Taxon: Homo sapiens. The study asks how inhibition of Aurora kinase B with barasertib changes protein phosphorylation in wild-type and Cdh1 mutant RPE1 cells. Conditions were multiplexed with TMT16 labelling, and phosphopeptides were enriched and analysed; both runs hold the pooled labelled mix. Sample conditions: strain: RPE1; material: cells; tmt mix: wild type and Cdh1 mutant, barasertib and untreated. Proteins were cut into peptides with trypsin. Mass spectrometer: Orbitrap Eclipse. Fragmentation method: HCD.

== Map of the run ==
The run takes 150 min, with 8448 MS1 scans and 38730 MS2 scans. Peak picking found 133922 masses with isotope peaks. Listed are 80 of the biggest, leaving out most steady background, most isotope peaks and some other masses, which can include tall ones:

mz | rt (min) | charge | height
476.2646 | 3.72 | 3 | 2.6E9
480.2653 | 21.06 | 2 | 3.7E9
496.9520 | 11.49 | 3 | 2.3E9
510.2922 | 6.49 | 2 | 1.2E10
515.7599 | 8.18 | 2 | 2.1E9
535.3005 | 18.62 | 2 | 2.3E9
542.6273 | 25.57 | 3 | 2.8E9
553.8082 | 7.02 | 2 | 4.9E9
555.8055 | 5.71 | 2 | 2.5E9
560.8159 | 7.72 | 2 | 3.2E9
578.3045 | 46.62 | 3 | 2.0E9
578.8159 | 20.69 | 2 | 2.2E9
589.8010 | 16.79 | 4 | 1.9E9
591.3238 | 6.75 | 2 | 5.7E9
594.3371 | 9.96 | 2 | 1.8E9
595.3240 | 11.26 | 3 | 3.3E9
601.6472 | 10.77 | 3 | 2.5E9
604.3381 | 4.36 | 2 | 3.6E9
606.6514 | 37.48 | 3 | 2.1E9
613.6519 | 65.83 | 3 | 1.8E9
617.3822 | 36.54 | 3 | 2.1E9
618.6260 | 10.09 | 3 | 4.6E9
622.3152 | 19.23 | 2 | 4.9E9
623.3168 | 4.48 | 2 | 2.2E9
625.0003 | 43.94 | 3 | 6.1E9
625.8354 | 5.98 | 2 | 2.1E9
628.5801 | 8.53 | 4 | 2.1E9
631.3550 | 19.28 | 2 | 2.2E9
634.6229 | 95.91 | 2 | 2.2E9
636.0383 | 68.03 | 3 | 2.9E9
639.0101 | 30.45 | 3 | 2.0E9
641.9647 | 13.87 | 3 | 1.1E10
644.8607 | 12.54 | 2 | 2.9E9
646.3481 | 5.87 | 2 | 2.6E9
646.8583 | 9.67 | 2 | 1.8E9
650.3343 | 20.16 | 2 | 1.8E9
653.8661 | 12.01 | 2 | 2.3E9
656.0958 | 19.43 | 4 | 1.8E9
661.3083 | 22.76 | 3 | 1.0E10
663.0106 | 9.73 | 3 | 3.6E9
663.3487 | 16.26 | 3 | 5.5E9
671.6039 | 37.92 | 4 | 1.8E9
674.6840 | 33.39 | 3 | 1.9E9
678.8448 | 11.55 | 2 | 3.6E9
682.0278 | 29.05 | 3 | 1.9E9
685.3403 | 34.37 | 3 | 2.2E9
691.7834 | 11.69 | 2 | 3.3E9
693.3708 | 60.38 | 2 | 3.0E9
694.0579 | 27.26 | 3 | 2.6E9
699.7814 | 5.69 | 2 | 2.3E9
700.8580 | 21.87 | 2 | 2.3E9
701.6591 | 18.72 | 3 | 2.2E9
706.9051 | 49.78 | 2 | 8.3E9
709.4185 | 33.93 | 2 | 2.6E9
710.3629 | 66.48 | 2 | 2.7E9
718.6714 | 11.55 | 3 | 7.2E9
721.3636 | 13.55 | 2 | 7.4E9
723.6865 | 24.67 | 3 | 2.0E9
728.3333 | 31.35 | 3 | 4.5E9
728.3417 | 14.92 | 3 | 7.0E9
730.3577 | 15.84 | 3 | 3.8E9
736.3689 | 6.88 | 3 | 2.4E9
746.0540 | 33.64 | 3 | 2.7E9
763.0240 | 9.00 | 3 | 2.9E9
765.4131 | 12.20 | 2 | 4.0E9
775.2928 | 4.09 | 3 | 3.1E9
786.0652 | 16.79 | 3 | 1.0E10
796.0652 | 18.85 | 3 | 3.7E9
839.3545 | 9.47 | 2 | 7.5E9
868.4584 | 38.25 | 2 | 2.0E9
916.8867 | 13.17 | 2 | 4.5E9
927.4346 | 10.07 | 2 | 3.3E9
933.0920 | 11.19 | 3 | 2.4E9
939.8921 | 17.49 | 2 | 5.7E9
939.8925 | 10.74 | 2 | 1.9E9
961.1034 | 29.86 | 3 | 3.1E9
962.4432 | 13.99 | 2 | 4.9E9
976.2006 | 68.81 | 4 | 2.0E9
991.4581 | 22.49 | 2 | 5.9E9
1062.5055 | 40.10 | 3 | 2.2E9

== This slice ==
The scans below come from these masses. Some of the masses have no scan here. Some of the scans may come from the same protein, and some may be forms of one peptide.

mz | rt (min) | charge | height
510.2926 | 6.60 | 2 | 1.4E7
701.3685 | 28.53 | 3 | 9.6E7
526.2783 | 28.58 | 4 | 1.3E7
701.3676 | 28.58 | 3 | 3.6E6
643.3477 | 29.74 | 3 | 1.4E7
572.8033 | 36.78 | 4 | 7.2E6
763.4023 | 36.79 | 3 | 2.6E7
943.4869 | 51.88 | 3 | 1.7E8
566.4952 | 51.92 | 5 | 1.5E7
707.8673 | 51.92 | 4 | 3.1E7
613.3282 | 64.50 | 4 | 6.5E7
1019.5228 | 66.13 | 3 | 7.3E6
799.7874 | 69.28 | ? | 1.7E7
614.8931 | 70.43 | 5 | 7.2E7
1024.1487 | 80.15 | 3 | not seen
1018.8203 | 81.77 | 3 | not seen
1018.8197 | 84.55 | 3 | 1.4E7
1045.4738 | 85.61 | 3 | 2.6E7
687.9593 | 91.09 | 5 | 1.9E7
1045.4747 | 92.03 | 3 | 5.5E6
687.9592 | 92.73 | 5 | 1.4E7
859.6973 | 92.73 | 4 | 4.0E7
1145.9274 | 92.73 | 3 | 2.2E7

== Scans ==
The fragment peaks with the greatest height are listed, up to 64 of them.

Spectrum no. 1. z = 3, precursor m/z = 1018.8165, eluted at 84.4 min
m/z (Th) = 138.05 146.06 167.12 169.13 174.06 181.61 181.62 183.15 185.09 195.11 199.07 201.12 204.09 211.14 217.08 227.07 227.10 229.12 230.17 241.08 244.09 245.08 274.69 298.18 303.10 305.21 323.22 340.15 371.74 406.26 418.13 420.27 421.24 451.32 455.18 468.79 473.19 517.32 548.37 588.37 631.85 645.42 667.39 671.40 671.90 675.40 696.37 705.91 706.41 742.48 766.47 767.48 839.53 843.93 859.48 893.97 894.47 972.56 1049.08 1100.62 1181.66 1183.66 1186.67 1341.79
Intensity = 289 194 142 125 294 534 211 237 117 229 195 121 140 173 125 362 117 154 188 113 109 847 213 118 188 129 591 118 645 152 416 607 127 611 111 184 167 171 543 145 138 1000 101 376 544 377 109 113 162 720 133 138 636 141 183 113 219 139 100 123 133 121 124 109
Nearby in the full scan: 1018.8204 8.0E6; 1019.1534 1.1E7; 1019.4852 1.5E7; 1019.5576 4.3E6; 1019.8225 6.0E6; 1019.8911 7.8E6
Fragment ions: 451.32 = y1; 766.47 = y4; 1341.79 = y9; 671.40 = y9++; 174.06 = b1; 303.10 = b2; 418.13 = b3; 705.91 = y10-H3PO4++; 893.97 = y14-H3PO4++; 146.06 = a1; 305.21 = tag ion; 671.90 = y9++ isotope; 706.41 = y10-H3PO4++ isotope; 894.47 = y14-H3PO4++ isotope
Suggested sequence: (ac)-MEDLDQSPLVSSSDS(ph)PPRPQPAFK(tmtpro)
ID confidence: 85%
Protein: Reticulon-4 (RTN4, Q9NQC3)

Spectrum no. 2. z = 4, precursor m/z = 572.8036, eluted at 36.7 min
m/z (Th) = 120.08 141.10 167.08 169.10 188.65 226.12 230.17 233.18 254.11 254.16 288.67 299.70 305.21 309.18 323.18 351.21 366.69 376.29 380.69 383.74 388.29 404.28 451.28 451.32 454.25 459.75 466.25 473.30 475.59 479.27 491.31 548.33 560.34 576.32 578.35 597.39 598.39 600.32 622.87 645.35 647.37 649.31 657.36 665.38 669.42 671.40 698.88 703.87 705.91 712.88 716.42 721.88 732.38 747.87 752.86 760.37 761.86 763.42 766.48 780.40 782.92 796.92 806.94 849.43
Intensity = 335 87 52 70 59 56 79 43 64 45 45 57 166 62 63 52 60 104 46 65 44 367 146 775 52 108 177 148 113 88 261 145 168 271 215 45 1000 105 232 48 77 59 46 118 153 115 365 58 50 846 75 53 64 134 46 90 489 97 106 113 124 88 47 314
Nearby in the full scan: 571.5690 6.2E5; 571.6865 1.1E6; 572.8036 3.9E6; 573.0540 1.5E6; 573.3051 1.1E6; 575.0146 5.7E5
Compared with scan 1, this peptide measures about 766.24 Da lighter. The peaks in common include scan 1's y1, y4 and y9++.
Fragment ions: 451.32 = y1; 598.39 = y2; 299.70 = y2++; 669.42 = y3; 766.48 = y4; 383.74 = y4++; 622.87 = y8++; 671.40 = y9++; 404.28 = b1; 491.31 = b2; 578.35 = b3; 665.38 = b4; 780.40 = b5; 649.31 = b9++; 761.86 = b11++; 705.91 = y10-H3PO4++; 763.42 = y11-H3PO4++; 806.94 = y12-H3PO4++; 473.30 = b2-H2O; 560.34 = b3-H2O; 647.37 = b4-H2O; 849.43 = b6-H3PO4; 600.32 = b9-H3PO4++; 712.88 = b11-H3PO4++; 752.86 = b11-H2O++; 796.92 = b13-H3PO4++; 376.29 = a1; 141.10 = internal-PA-CO; 169.10 = internal-PA; 226.12 = internal-PQ; 254.16 = internal-PR; 351.21 = internal-PPR; 479.27 = internal-PRPQ; 576.32 = internal-PPRPQ; 120.08 = Imm-F; 305.21 = tag ion
Suggested sequence: (tmtpro)-VSSSDS(ph)PPRPQPAFK(tmtpro)
ID confidence: 99%
Protein: Reticulon-4 (RTN4, Q9NQC3)

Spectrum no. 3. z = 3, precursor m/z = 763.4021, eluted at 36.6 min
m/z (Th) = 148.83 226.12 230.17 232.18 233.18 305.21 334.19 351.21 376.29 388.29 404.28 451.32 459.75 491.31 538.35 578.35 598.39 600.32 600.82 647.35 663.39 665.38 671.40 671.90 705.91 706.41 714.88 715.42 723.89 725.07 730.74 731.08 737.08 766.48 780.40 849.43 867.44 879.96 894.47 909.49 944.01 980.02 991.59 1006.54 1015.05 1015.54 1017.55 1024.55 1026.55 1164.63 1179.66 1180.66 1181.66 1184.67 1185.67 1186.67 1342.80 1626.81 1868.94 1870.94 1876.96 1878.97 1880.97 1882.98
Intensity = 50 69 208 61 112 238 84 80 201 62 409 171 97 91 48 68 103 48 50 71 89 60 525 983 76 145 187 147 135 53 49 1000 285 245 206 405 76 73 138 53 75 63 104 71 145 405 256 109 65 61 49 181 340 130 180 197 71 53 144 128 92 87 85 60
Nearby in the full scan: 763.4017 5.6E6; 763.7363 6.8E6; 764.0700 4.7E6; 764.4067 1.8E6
Same neutral mass as scan 2, at another charge and at about the same time. Shared peaks include scan 2's b2, b3, b4, b5, y1, y2, y4 and y9++.
Fragment ions: 451.32 = y1; 598.39 = y2; 766.48 = y4; 991.59 = y6; 671.40 = y9++; 404.28 = b1; 491.31 = b2; 578.35 = b3; 665.38 = b4; 780.40 = b5; 705.91 = y10-H3PO4++; 849.43 = b6-H3PO4; 600.32 = b9-H3PO4++; 376.29 = a1; 730.74 = prec-H3PO4+++; 351.21 = internal-PPR; 305.21 = tag ion; 600.82 = b9-H3PO4++ isotope
Suggested sequence: (tmtpro)-VSSSDS(ph)PPRPQPAFK(tmtpro)
ID confidence: 99%
Protein: Reticulon-4 (RTN4, Q9NQC3)

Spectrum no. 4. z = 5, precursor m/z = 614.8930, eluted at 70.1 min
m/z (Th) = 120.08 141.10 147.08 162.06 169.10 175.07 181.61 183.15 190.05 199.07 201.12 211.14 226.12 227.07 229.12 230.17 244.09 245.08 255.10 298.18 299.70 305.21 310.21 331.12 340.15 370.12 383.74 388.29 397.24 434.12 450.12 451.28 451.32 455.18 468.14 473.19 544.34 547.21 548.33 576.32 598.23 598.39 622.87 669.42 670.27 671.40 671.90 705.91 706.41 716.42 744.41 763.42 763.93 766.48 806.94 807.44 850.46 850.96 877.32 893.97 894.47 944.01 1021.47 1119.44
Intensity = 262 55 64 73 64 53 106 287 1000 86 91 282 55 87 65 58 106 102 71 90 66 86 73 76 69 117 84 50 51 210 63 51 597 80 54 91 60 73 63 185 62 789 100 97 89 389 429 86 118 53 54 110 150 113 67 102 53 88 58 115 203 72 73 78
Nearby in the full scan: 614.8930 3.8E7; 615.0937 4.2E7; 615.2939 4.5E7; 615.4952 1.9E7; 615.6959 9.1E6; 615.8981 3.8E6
Relative to scan 1, the neutral mass is about 16.00 Da heavier. Recurring here: that scan's y1, y4 and y9++. Moved by the same mass: that scan's b1 to 190.05, b3 to 434.12.
Fragment ions: 451.32 = y1; 598.39 = y2; 299.70 = y2++; 669.42 = y3; 766.48 = y4; 383.74 = y4++; 622.87 = y8++; 671.40 = y9++; 190.05 = b1; 434.12 = b3; 547.21 = b4; 877.32 = b7; 705.91 = y10-H3PO4++; 763.42 = y11-H3PO4++; 806.94 = y12-H3PO4++; 850.46 = y13-H3PO4++; 893.97 = y14-H3PO4++; 255.10 = b2-CH4SO; 370.12 = b3-CH4SO; 598.23 = b5-CH4SO; 162.06 = a1; 141.10 = internal-PA-CO; 147.08 = internal-SS-CO; 169.10 = internal-PA; 175.07 = internal-SS; 183.15 = internal-PL-CO; 201.12 = internal-DL-CO; 211.14 = internal-PL; 226.12 = internal-PQ; 227.07 = internal-ED-H2O; 229.12 = internal-DL; 244.09 = internal-DQ; 245.08 = internal-ED; 298.18 = internal-SPL; 310.21 = internal-PLV; 331.12 = internal-DQS; 397.24 = internal-SPLV; 473.19 = internal-EDLD; 576.32 = internal-PPRPQ; 120.08 = Imm-F; 305.21 = tag ion; 671.90 = y9++ isotope; 706.41 = y10-H3PO4++ isotope; 763.93 = y11-H3PO4++ isotope; 807.44 = y12-H3PO4++ isotope; 850.96 = y13-H3PO4++ isotope; 894.47 = y14-H3PO4++ isotope
Suggested sequence: (ac)-M(ox)EDLDQSPLVSSSDS(ph)PPRPQPAFK(tmtpro)
ID confidence: 98%
Protein: Reticulon-4 (RTN4, Q9NQC3)

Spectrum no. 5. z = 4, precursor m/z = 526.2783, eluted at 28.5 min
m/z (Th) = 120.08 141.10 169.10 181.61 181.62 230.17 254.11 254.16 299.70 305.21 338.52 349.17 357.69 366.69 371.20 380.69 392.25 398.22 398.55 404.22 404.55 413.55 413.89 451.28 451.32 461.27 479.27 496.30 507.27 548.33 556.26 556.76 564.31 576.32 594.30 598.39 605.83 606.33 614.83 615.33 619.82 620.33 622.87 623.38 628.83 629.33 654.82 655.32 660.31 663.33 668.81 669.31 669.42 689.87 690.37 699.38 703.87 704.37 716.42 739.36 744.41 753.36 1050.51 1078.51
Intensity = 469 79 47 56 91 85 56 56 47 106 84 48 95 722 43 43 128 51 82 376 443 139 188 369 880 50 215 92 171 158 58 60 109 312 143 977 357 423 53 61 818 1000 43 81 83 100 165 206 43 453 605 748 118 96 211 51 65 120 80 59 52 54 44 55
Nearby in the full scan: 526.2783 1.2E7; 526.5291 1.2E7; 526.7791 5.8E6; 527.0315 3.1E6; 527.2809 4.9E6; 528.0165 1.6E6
Against scan 3, the neutral mass is about 186.10 Da lighter. Shared peaks include that scan's y1 and y2. Moved by the same mass: that scan's b3 to 392.25 (b1 here), b4 to 479.27 (b2 here), b5 to 594.30 (b3 here).
Fragment ions: 451.32 = y1; 598.39 = y2; 299.70 = y2++; 669.42 = y3; 622.87 = y8++; 392.25 = b1; 479.27 = b2; 594.30 = b3; 556.26 = b7++; 668.81 = b9++; 461.27 = b2-H2O; 663.33 = b4-H3PO4; 507.27 = b7-H3PO4++; 619.82 = b9-H3PO4++; 703.87 = b11-H3PO4++; 141.10 = internal-PA-CO; 169.10 = internal-PA; 254.16 = internal-PR; 576.32 = internal-PPRPQ; 120.08 = Imm-F; 305.21 = tag ion; 556.76 = b7++ isotope; 620.33 = b9-H3PO4++ isotope; 669.31 = b9++ isotope
Suggested sequence: (tmtpro)-SSDS(ph)PPRPQPAFK(tmtpro)
ID confidence: 99%
Protein: Reticulon-4 (RTN4, Q9NQC3)

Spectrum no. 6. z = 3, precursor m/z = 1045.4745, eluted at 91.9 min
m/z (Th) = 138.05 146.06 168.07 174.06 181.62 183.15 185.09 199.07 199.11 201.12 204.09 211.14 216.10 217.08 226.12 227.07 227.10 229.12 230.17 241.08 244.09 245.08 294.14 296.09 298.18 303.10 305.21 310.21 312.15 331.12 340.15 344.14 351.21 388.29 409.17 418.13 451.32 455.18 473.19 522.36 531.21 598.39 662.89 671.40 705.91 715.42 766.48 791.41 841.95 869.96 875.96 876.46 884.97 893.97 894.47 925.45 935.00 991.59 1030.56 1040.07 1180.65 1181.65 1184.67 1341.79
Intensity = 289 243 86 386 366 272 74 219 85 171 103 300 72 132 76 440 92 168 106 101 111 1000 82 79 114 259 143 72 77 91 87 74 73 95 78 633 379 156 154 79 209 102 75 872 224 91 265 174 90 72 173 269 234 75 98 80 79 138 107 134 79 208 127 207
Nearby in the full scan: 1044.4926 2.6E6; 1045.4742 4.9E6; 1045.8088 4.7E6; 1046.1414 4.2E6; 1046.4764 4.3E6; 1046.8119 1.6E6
Compared with scan 1, the neutral mass is about 79.97 Da heavier. Shared peaks include that scan's b1, b2, b3, y1, y4, y9 and y9++.
Fragment ions: 451.32 = y1; 598.39 = y2; 766.48 = y4; 991.59 = y6; 1341.79 = y9; 671.40 = y9++; 174.06 = b1; 303.10 = b2; 418.13 = b3; 531.21 = b4; 662.89 = y9-NH3++; 705.91 = y10-H3PO4++; 893.97 = y14-H3PO4++; 146.06 = a1; 310.21 = internal-PLV; 344.14 = internal-DLD; 351.21 = internal-PPR; 473.19 = internal-EDLD; 305.21 = tag ion; 894.47 = y14-H3PO4++ isotope
Suggested sequence: (ac)-MEDLDQS(ph)PLVSSSDS(ph)PPRPQPAFK(tmtpro)
ID confidence: 75%
Protein: Reticulon-4 (RTN4, Q9NQC3), if the peptide is right

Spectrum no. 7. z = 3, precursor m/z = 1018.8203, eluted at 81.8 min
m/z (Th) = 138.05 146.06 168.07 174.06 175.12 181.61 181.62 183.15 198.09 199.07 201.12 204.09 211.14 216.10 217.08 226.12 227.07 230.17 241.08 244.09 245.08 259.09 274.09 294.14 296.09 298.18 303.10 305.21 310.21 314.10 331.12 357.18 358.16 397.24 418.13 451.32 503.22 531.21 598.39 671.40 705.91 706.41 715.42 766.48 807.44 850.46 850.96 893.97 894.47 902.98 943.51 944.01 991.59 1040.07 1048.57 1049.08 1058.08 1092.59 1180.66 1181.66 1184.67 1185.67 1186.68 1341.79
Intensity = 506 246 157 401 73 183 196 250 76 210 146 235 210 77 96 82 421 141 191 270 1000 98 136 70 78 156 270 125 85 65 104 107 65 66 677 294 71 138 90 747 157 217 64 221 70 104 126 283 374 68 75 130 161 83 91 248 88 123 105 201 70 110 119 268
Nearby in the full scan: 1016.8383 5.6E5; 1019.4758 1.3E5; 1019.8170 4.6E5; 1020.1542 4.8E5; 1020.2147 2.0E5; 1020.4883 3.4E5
The same precursor as scan 1, but 3 min earlier. Recurring here: that scan's b1, b2, b3, y1, y4, y9 and y9++.
Fragment ions: 451.32 = y1; 598.39 = y2; 766.48 = y4; 991.59 = y6; 1341.79 = y9; 671.40 = y9++; 174.06 = b1; 303.10 = b2; 418.13 = b3; 531.21 = b4; 705.91 = y10-H3PO4++; 850.46 = y13-H3PO4++; 893.97 = y14-H3PO4++; 943.51 = y15-H3PO4++; 1048.57 = y17-H3PO4++; 146.06 = a1; 503.22 = a4; 298.18 = internal-SPL; 310.21 = internal-PLV; 331.12 = internal-DQS; 357.18 = internal-LDQ; 358.16 = internal-EDL; 397.24 = internal-SPLV; 305.21 = tag ion; 706.41 = y10-H3PO4++ isotope; 850.96 = y13-H3PO4++ isotope; 894.47 = y14-H3PO4++ isotope; 944.01 = y15-H3PO4++ isotope
Suggested sequence: (ac)-MEDLDQSPLVSSSDS(ph)PPRPQPAFK(tmtpro)
ID confidence: 95%
Protein: Reticulon-4 (RTN4, Q9NQC3)

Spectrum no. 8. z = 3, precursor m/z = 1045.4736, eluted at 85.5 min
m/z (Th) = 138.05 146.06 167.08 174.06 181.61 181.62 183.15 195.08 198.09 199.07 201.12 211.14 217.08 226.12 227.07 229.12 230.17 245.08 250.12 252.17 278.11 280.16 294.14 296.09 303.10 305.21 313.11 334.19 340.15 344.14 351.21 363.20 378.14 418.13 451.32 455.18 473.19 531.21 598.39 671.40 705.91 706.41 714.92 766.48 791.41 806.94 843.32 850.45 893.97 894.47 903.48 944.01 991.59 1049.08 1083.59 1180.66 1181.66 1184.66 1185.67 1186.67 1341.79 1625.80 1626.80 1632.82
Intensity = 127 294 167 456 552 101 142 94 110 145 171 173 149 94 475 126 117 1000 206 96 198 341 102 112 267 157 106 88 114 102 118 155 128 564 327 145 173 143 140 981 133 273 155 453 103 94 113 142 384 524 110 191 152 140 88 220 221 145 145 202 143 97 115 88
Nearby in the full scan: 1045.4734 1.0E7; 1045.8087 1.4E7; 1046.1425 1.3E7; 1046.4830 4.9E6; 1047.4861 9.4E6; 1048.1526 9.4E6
Compared with scan 7, the neutral mass is about 79.96 Da heavier. Shared peaks include that scan's b3, b4, y1, y2, y4, y6, y9 and y9++.
Fragment ions: 451.32 = y1; 598.39 = y2; 766.48 = y4; 991.59 = y6; 1341.79 = y9; 671.40 = y9++; 174.06 = b1; 303.10 = b2; 418.13 = b3; 531.21 = b4; 705.91 = y10-H3PO4++; 806.94 = y12-H3PO4++; 850.45 = y13-H3PO4++; 893.97 = y14-H3PO4++; 843.32 = b7-H3PO4; 146.06 = a1; 344.14 = internal-DLD; 351.21 = internal-PPR; 378.14 = internal-S(ph)PL; 473.19 = internal-EDLD; 305.21 = tag ion; 894.47 = y14-H3PO4++ isotope
Suggested sequence: (ac)-MEDLDQS(ph)PLVSSSDS(ph)PPRPQPAFK(tmtpro)
ID confidence: 55%
Runners-up: (ac)-MEDLDQS(ph)PLVSSS(ph)DSPPRPQPAFK(tmtpro) (prob. 40%)
Same sequence; the site is what is uncertain.
Protein: Reticulon-4 (RTN4, Q9NQC3)

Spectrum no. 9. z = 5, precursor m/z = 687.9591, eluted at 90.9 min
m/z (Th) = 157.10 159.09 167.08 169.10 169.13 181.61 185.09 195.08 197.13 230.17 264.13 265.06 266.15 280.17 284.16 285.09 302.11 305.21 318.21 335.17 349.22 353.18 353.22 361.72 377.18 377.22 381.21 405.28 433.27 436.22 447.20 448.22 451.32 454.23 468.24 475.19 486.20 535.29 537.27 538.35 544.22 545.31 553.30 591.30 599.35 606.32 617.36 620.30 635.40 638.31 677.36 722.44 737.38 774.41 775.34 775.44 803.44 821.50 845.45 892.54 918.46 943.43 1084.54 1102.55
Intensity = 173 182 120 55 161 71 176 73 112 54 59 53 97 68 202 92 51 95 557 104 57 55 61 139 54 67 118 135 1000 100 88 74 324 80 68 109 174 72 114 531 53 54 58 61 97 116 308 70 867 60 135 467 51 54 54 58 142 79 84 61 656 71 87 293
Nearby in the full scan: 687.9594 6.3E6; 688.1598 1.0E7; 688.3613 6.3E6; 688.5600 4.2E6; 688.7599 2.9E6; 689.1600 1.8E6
Fragment ions: 451.32 = y1; 538.35 = y2; 635.40 = y3; 318.21 = y3++; 722.44 = y4; 361.72 = y4++; 821.50 = y5; 892.54 = y6; 433.27 = b1; 617.36 = b3; 803.44 = b4; 918.46 = b5; 1102.55 = b7; 599.35 = b3-H2O; 1084.54 = b7-H2O; 405.28 = a1; 775.44 = a4; 157.10 = internal-PS-CO; 167.08 = internal-PS-H2O; 169.10 = internal-PA; 169.13 = internal-PV-CO; 185.09 = internal-PS; 197.13 = internal-PV; 265.06 = internal-PS(ph); 266.15 = internal-PAP; 284.16 = internal-SPV; 302.11 = internal-WD; 381.21 = internal-PSPV; 468.24 = internal-PSPVS; 475.19 = internal-PS(ph)PL; 486.20 = internal-PSWD; 159.09 = Imm-W; 305.21 = tag ion
Suggested sequence: (tmtpro)-QPSWDPSPVSSTVPAPS(ph)PLSAAAVSPSK(tmtpro)
ID confidence: 40%
Runners-up: (tmtpro)-QPSWDPS(ph)PVSSTVPAPSPLSAAAVSPSK(tmtpro) (prob. 10%); (tmtpro)-QPSWDPSPVSS(ph)TVPAPSPLSAAAVSPSK(tmtpro) (prob. 10%); (tmtpro)-QPSWDPSPVS(ph)STVPAPSPLSAAAVSPSK(tmtpro) (prob. 10%)
Same sequence; the site is what is uncertain.
Protein: Reticulon-4 (RTN4, Q9NQC3), if the peptide is right

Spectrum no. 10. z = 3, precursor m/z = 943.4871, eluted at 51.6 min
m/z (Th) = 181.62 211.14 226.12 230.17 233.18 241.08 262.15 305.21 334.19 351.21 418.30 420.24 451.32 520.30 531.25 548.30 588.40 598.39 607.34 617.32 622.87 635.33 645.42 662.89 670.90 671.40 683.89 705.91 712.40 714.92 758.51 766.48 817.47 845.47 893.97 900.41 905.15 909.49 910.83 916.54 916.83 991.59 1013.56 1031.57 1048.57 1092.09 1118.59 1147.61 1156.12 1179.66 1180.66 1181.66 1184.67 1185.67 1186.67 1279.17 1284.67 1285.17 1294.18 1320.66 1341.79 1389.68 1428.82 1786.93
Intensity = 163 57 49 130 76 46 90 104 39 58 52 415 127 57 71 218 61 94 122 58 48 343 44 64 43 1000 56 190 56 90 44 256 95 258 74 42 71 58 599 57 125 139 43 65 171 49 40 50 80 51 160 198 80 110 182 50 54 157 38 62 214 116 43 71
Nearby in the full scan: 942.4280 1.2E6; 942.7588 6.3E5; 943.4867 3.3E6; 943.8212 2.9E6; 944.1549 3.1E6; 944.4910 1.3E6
Against scan 2, the neutral mass is about 540.25 Da heavier. Recurring here: that scan's y1, y2, y4, y8++ and y9++. Shifted by that mass: that scan's b2 to 1031.57 (b7 here), b3 to 1118.59 (b8 here), b5 to 1320.66 (b10 here).
Fragment ions: 451.32 = y1; 598.39 = y2; 766.48 = y4; 991.59 = y6; 622.87 = y8++; 1341.79 = y9; 671.40 = y9++; 420.24 = b1; 548.30 = b2; 635.33 = b3; 845.47 = b5; 1031.57 = b7; 1118.59 = b8; 1320.66 = b10; 662.89 = y9-NH3++; 705.91 = y10-H3PO4++; 1786.93 = y14-H3PO4; 893.97 = y14-H3PO4++; 1048.57 = y17-H3PO4++; 1092.09 = y18-H3PO4++; 1156.12 = y19-H3PO4++; 617.32 = b3-H2O; 1013.56 = b7-H2O; 1389.68 = b11-H3PO4; 520.30 = a2; 607.34 = a3; 817.47 = a5; 910.83 = prec-H3PO4+++; 211.14 = internal-PL; 226.12 = internal-PQ; 351.21 = internal-PPR; 305.21 = tag ion
Suggested sequence: (tmtpro)-DQSPLVSSSDS(ph)PPRPQPAFK(tmtpro)
ID confidence: 85%
Runners-up: (tmtpro)-DQSPLVSSS(ph)DSPPRPQPAFK(tmtpro) (prob. 5%)
Same sequence; the site is what is uncertain.
Protein: Reticulon-4 (RTN4, Q9NQC3)

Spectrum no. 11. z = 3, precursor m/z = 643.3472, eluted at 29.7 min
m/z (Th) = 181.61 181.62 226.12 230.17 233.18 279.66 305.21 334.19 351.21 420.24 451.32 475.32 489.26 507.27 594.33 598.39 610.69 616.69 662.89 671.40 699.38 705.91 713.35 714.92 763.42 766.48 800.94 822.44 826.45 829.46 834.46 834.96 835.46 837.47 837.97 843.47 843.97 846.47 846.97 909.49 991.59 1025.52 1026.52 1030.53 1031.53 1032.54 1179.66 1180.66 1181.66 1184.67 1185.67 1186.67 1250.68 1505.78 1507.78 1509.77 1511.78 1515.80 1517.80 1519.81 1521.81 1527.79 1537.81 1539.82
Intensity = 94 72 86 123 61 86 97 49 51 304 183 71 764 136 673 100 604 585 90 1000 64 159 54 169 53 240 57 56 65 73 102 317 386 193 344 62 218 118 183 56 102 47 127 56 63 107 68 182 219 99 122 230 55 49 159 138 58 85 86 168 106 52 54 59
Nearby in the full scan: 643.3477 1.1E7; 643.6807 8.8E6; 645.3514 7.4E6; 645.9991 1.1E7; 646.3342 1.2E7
Relative to scan 5, the neutral mass is about 174.06 Da lighter. Shared peaks include that scan's y1 and y2. Moved by the same mass: scan 5's b3 to 420.24 (b1 here).
Fragment ions: 451.32 = y1; 598.39 = y2; 766.48 = y4; 991.59 = y6; 671.40 = y9++; 420.24 = b1; 662.89 = y9-NH3++; 705.91 = y10-H3PO4++; 489.26 = b2-H3PO4; 610.69 = prec-H3PO4+++; 351.21 = internal-PPR; 305.21 = tag ion
Suggested sequence: (tmtpro)-DS(ph)PPRPQPAFK(tmtpro)
ID confidence: 99%
Protein: Reticulon-4 (RTN4, Q9NQC3)

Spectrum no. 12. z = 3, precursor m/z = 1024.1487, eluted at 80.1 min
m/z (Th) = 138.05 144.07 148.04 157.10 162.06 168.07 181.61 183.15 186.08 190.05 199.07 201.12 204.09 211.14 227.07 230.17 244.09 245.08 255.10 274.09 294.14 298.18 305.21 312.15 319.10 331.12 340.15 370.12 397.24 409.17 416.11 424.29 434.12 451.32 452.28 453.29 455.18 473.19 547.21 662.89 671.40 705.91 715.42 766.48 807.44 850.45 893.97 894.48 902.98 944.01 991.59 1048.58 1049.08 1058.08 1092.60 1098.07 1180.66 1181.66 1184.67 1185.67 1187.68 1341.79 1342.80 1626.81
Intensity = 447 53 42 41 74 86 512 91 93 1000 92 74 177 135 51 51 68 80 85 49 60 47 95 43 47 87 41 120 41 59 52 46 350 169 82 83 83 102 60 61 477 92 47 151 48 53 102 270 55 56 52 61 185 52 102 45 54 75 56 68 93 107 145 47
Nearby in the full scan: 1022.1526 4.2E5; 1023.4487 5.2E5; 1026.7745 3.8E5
The same neutral mass as scan 4, in a different charge state, but 10 min later. The peaks in common include that scan's b1, b3, b4, y1, y4 and y9++.
Fragment ions: 451.32 = y1; 766.48 = y4; 991.59 = y6; 1341.79 = y9; 671.40 = y9++; 190.05 = b1; 319.10 = b2; 434.12 = b3; 547.21 = b4; 662.89 = y9-NH3++; 705.91 = y10-H3PO4++; 850.45 = y13-H3PO4++; 893.97 = y14-H3PO4++; 1048.58 = y17-H3PO4++; 255.10 = b2-CH4SO; 370.12 = b3-CH4SO; 416.11 = b3-H2O; 162.06 = a1; 298.18 = internal-SPL; 331.12 = internal-DQS; 397.24 = internal-SPLV; 473.19 = internal-EDLD; 305.21 = tag ion; 1342.80 = y9 isotope
Suggested sequence: (ac)-M(ox)EDLDQSPLVSSSDS(ph)PPRPQPAFK(tmtpro)
ID confidence: 90%
Protein: Reticulon-4 (RTN4, Q9NQC3)

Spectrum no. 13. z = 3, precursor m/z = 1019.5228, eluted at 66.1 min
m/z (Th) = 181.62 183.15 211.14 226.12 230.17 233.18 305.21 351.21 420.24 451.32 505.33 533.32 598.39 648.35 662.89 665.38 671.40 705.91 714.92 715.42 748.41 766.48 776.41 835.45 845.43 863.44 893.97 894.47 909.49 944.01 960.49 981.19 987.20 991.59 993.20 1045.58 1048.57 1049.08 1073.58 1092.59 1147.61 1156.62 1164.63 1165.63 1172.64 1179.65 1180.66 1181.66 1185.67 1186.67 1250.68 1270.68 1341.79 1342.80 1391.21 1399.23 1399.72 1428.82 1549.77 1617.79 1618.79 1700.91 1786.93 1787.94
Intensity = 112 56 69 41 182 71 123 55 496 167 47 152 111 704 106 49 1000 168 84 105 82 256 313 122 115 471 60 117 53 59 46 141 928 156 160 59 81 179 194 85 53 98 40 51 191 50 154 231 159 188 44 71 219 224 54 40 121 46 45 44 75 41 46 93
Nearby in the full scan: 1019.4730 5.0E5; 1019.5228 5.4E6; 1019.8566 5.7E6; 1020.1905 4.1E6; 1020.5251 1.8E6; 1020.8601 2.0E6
Fragment ions: 451.32 = y1; 598.39 = y2; 766.48 = y4; 991.59 = y6; 1341.79 = y9; 671.40 = y9++; 1428.82 = y10; 714.92 = y10++; 420.24 = b1; 533.32 = b2; 648.35 = b3; 776.41 = b4; 863.44 = b5; 960.49 = b6; 1073.58 = b7; 1172.64 = b8; 662.89 = y9-NH3++; 705.91 = y10-H2O++; 1786.93 = y14-H3PO4; 893.97 = y14-H3PO4++; 1048.57 = y17-H3PO4++; 845.43 = b5-H2O; 1617.79 = b13-H3PO4; 505.33 = a2; 748.41 = a4; 835.45 = a5; 1045.58 = a7; 183.15 = internal-PL-CO; 211.14 = internal-PL; 226.12 = internal-PQ; 351.21 = internal-PPR; 305.21 = tag ion; 715.42 = y10++ isotope; 894.47 = y14-H3PO4++ isotope; 1049.08 = y17-H3PO4++ isotope; 1342.80 = y9 isotope; 1618.79 = b13-H3PO4 isotope; 1787.94 = y14-H3PO4 isotope
Suggested sequence: (tmtpro)-DLDQSPLVSS(ph)SDSPPRPQPAFK(tmtpro)
ID confidence: 30%
Runners-up: (tmtpro)-DLDQSPLVSSSDS(ph)PPRPQPAFK(tmtpro) (prob. 25%); (tmtpro)-DLDQSPLVSSS(ph)DSPPRPQPAFK(tmtpro) (prob. 25%); (tmtpro)-DLDQSPLVS(ph)SSDSPPRPQPAFK(tmtpro) (prob. 15%)
Same sequence; the site is what is uncertain.
Protein: Reticulon-4 (RTN4, Q9NQC3)

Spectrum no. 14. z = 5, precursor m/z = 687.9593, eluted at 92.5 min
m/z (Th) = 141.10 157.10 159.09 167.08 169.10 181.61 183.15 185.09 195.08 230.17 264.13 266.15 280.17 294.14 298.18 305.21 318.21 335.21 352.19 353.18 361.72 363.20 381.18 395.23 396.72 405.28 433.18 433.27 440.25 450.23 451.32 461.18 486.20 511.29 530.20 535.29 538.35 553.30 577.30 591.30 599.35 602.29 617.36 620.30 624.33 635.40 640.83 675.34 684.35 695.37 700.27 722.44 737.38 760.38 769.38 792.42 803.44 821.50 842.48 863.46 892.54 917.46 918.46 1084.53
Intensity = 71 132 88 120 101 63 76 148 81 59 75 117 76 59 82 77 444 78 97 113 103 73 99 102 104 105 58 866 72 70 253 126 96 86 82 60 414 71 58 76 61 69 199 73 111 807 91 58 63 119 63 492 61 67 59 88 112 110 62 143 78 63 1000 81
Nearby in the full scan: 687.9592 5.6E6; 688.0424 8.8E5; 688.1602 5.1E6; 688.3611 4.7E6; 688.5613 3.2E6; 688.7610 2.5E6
Fragment ions: 451.32 = y1; 538.35 = y2; 635.40 = y3; 318.21 = y3++; 722.44 = y4; 361.72 = y4++; 821.50 = y5; 892.54 = y6; 842.48 = y15++; 433.27 = b1; 617.36 = b3; 803.44 = b4; 918.46 = b5; 599.35 = b3-H2O; 1084.53 = b7-H3PO4; 405.28 = a1; 141.10 = internal-PA-CO; 157.10 = internal-PS-CO; 167.08 = internal-PS-H2O; 169.10 = internal-PA; 185.09 = internal-PS; 266.15 = internal-PAP; 280.17 = internal-TVP-H2O; 298.18 = internal-TVP; 353.18 = internal-PAPS; 395.23 = internal-PSPL; 440.25 = internal-PLSAA; 450.23 = internal-PAPSP; 461.18 = internal-PS(ph)PV; 486.20 = internal-PSWD; 511.29 = internal-PLSAAA; 553.30 = internal-PSPLSA; 159.09 = Imm-W; 305.21 = tag ion
Suggested sequence: (tmtpro)-QPSWDPS(ph)PVSSTVPAPSPLSAAAVSPSK(tmtpro)
ID confidence: 90%
Protein: Reticulon-4 (RTN4, Q9NQC3)

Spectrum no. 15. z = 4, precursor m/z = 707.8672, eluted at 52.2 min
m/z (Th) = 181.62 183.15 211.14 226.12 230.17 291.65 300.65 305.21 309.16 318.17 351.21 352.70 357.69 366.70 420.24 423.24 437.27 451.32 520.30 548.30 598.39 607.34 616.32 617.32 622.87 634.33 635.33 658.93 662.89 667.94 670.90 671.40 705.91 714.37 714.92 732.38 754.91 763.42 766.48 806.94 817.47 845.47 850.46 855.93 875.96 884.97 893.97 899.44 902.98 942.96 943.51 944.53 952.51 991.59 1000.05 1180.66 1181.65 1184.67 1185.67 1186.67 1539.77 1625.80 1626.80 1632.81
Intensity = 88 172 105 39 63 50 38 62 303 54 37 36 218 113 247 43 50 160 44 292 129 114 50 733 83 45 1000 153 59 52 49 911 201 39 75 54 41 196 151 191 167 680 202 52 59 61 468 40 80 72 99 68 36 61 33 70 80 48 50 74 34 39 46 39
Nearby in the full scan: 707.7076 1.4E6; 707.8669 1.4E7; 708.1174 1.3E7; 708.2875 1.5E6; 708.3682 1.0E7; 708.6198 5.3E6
Same neutral mass as scan 10, at another charge. The peaks in common include that scan's b3, b5, y1, y2, y4, y6, y8++ and y9++.
Fragment ions: 451.32 = y1; 598.39 = y2; 766.48 = y4; 991.59 = y6; 622.87 = y8++; 671.40 = y9++; 754.91 = y10++; 855.93 = y12++; 899.44 = y13++; 942.96 = y14++; 420.24 = b1; 548.30 = b2; 635.33 = b3; 732.38 = b4; 845.47 = b5; 944.53 = b6; 662.89 = y9-NH3++; 705.91 = y10-H3PO4++; 763.42 = y11-H3PO4++; 806.94 = y12-H3PO4++; 850.46 = y13-H3PO4++; 893.97 = y14-H3PO4++; 943.51 = y15-H3PO4++; 1000.05 = y16-H3PO4++; 617.32 = b3-H2O; 714.37 = b4-H2O; 520.30 = a2; 607.34 = a3; 817.47 = a5; 183.15 = internal-PL-CO; 211.14 = internal-PL; 226.12 = internal-PQ; 351.21 = internal-PPR; 305.21 = tag ion
Suggested sequence: (tmtpro)-DQSPLVSSSDS(ph)PPRPQPAFK(tmtpro)
ID confidence: 99%
Protein: Reticulon-4 (RTN4, Q9NQC3)

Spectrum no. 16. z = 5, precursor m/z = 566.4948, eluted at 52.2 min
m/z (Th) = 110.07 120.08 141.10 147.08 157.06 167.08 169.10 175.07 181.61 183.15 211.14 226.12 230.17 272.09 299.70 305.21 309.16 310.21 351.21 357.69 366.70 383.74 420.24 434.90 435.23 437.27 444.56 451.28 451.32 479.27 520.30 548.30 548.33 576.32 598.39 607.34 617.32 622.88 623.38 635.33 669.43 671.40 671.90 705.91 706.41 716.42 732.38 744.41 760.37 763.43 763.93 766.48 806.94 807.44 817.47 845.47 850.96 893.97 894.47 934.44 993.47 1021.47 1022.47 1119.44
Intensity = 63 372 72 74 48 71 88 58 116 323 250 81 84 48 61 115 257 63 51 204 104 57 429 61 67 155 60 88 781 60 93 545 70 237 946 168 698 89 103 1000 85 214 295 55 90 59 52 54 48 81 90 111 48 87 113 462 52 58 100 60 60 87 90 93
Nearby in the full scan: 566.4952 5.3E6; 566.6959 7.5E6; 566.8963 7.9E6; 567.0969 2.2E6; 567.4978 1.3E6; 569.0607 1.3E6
Same neutral mass as scan 10, in a different charge state. Recurring here: that scan's b2, b3, b5, y1, y2, y4, y8++ and y9++.
Fragment ions: 451.32 = y1; 598.39 = y2; 299.70 = y2++; 669.43 = y3; 766.48 = y4; 383.74 = y4++; 622.88 = y8++; 671.40 = y9++; 420.24 = b1; 548.30 = b2; 635.33 = b3; 732.38 = b4; 845.47 = b5; 705.91 = y10-H3PO4++; 763.43 = y11-H3PO4++; 806.94 = y12-H3PO4++; 893.97 = y14-H3PO4++; 617.32 = b3-H2O; 520.30 = a2; 607.34 = a3; 817.47 = a5; 141.10 = internal-PA-CO; 147.08 = internal-SS-CO; 157.06 = internal-SS-H2O; 169.10 = internal-PA; 175.07 = internal-SS; 183.15 = internal-PL-CO; 211.14 = internal-PL; 226.12 = internal-PQ; 310.21 = internal-PLV; 351.21 = internal-PPR; 479.27 = internal-PRPQ; 576.32 = internal-PPRPQ; 120.08 = Imm-F; 305.21 = tag ion; 623.38 = y8++ isotope; 671.90 = y9++ isotope; 706.41 = y10-H3PO4++ isotope; 763.93 = y11-H3PO4++ isotope; 807.44 = y12-H3PO4++ isotope; 894.47 = y14-H3PO4++ isotope
Suggested sequence: (tmtpro)-DQSPLVSSSDS(ph)PPRPQPAFK(tmtpro)
ID confidence: 98%
Protein: Reticulon-4 (RTN4, Q9NQC3)

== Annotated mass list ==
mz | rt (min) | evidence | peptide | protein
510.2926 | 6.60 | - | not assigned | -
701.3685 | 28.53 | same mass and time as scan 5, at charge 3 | (tmtpro)-SSDS(ph)PPRPQPAFK(tmtpro) | RTN4
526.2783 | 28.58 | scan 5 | (tmtpro)-SSDS(ph)PPRPQPAFK(tmtpro) | RTN4
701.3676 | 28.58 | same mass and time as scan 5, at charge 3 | (tmtpro)-SSDS(ph)PPRPQPAFK(tmtpro) | RTN4
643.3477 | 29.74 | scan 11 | (tmtpro)-DS(ph)PPRPQPAFK(tmtpro) | RTN4
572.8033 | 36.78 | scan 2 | (tmtpro)-VSSSDS(ph)PPRPQPAFK(tmtpro) | RTN4
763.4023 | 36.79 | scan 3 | (tmtpro)-VSSSDS(ph)PPRPQPAFK(tmtpro) | RTN4
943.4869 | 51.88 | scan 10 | (tmtpro)-DQSPLVSSSDS(ph)PPRPQPAFK(tmtpro) (site uncertain) | RTN4
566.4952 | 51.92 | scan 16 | (tmtpro)-DQSPLVSSSDS(ph)PPRPQPAFK(tmtpro) | RTN4
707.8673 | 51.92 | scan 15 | (tmtpro)-DQSPLVSSSDS(ph)PPRPQPAFK(tmtpro) | RTN4
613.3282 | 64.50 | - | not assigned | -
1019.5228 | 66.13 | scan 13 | (tmtpro)-DLDQSPLVSS(ph)SDSPPRPQPAFK(tmtpro) (site uncertain) | RTN4
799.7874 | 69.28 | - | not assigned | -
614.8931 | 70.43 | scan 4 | (ac)-M(ox)EDLDQSPLVSSSDS(ph)PPRPQPAFK(tmtpro) | RTN4
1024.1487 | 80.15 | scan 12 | (ac)-M(ox)EDLDQSPLVSSSDS(ph)PPRPQPAFK(tmtpro) | RTN4
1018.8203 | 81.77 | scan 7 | (ac)-MEDLDQSPLVSSSDS(ph)PPRPQPAFK(tmtpro) | RTN4
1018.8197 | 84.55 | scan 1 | (ac)-MEDLDQSPLVSSSDS(ph)PPRPQPAFK(tmtpro) | RTN4
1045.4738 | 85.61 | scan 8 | (ac)-MEDLDQS(ph)PLVSSSDS(ph)PPRPQPAFK(tmtpro) (site uncertain) | RTN4
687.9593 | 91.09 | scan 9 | (tmtpro)-QPSWDPSPVSSTVPAPS(ph)PLSAAAVSPSK(tmtpro) (only a guess) | RTN4, if the peptide is right
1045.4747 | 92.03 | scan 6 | (ac)-MEDLDQS(ph)PLVSSSDS(ph)PPRPQPAFK(tmtpro) (uncertain) | RTN4, if the peptide is right
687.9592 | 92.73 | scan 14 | (tmtpro)-QPSWDPS(ph)PVSSTVPAPSPLSAAAVSPSK(tmtpro) | RTN4
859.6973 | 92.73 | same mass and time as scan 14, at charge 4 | (tmtpro)-QPSWDPS(ph)PVSSTVPAPSPLSAAAVSPSK(tmtpro) | RTN4
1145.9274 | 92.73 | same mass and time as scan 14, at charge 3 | (tmtpro)-QPSWDPS(ph)PVSSTVPAPSPLSAAAVSPSK(tmtpro) | RTN4

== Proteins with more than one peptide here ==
- Scans 1, 2, 3, 4, 5, 7, 8, 10, 11, 12, 13, 14, 15 and 16: 7 peptides of Reticulon-4 (RTN4, Q9NQC3). These scans cover residues 1-24 and 105-132 of its 1192 residues. Scans 6 and 9 may belong here too.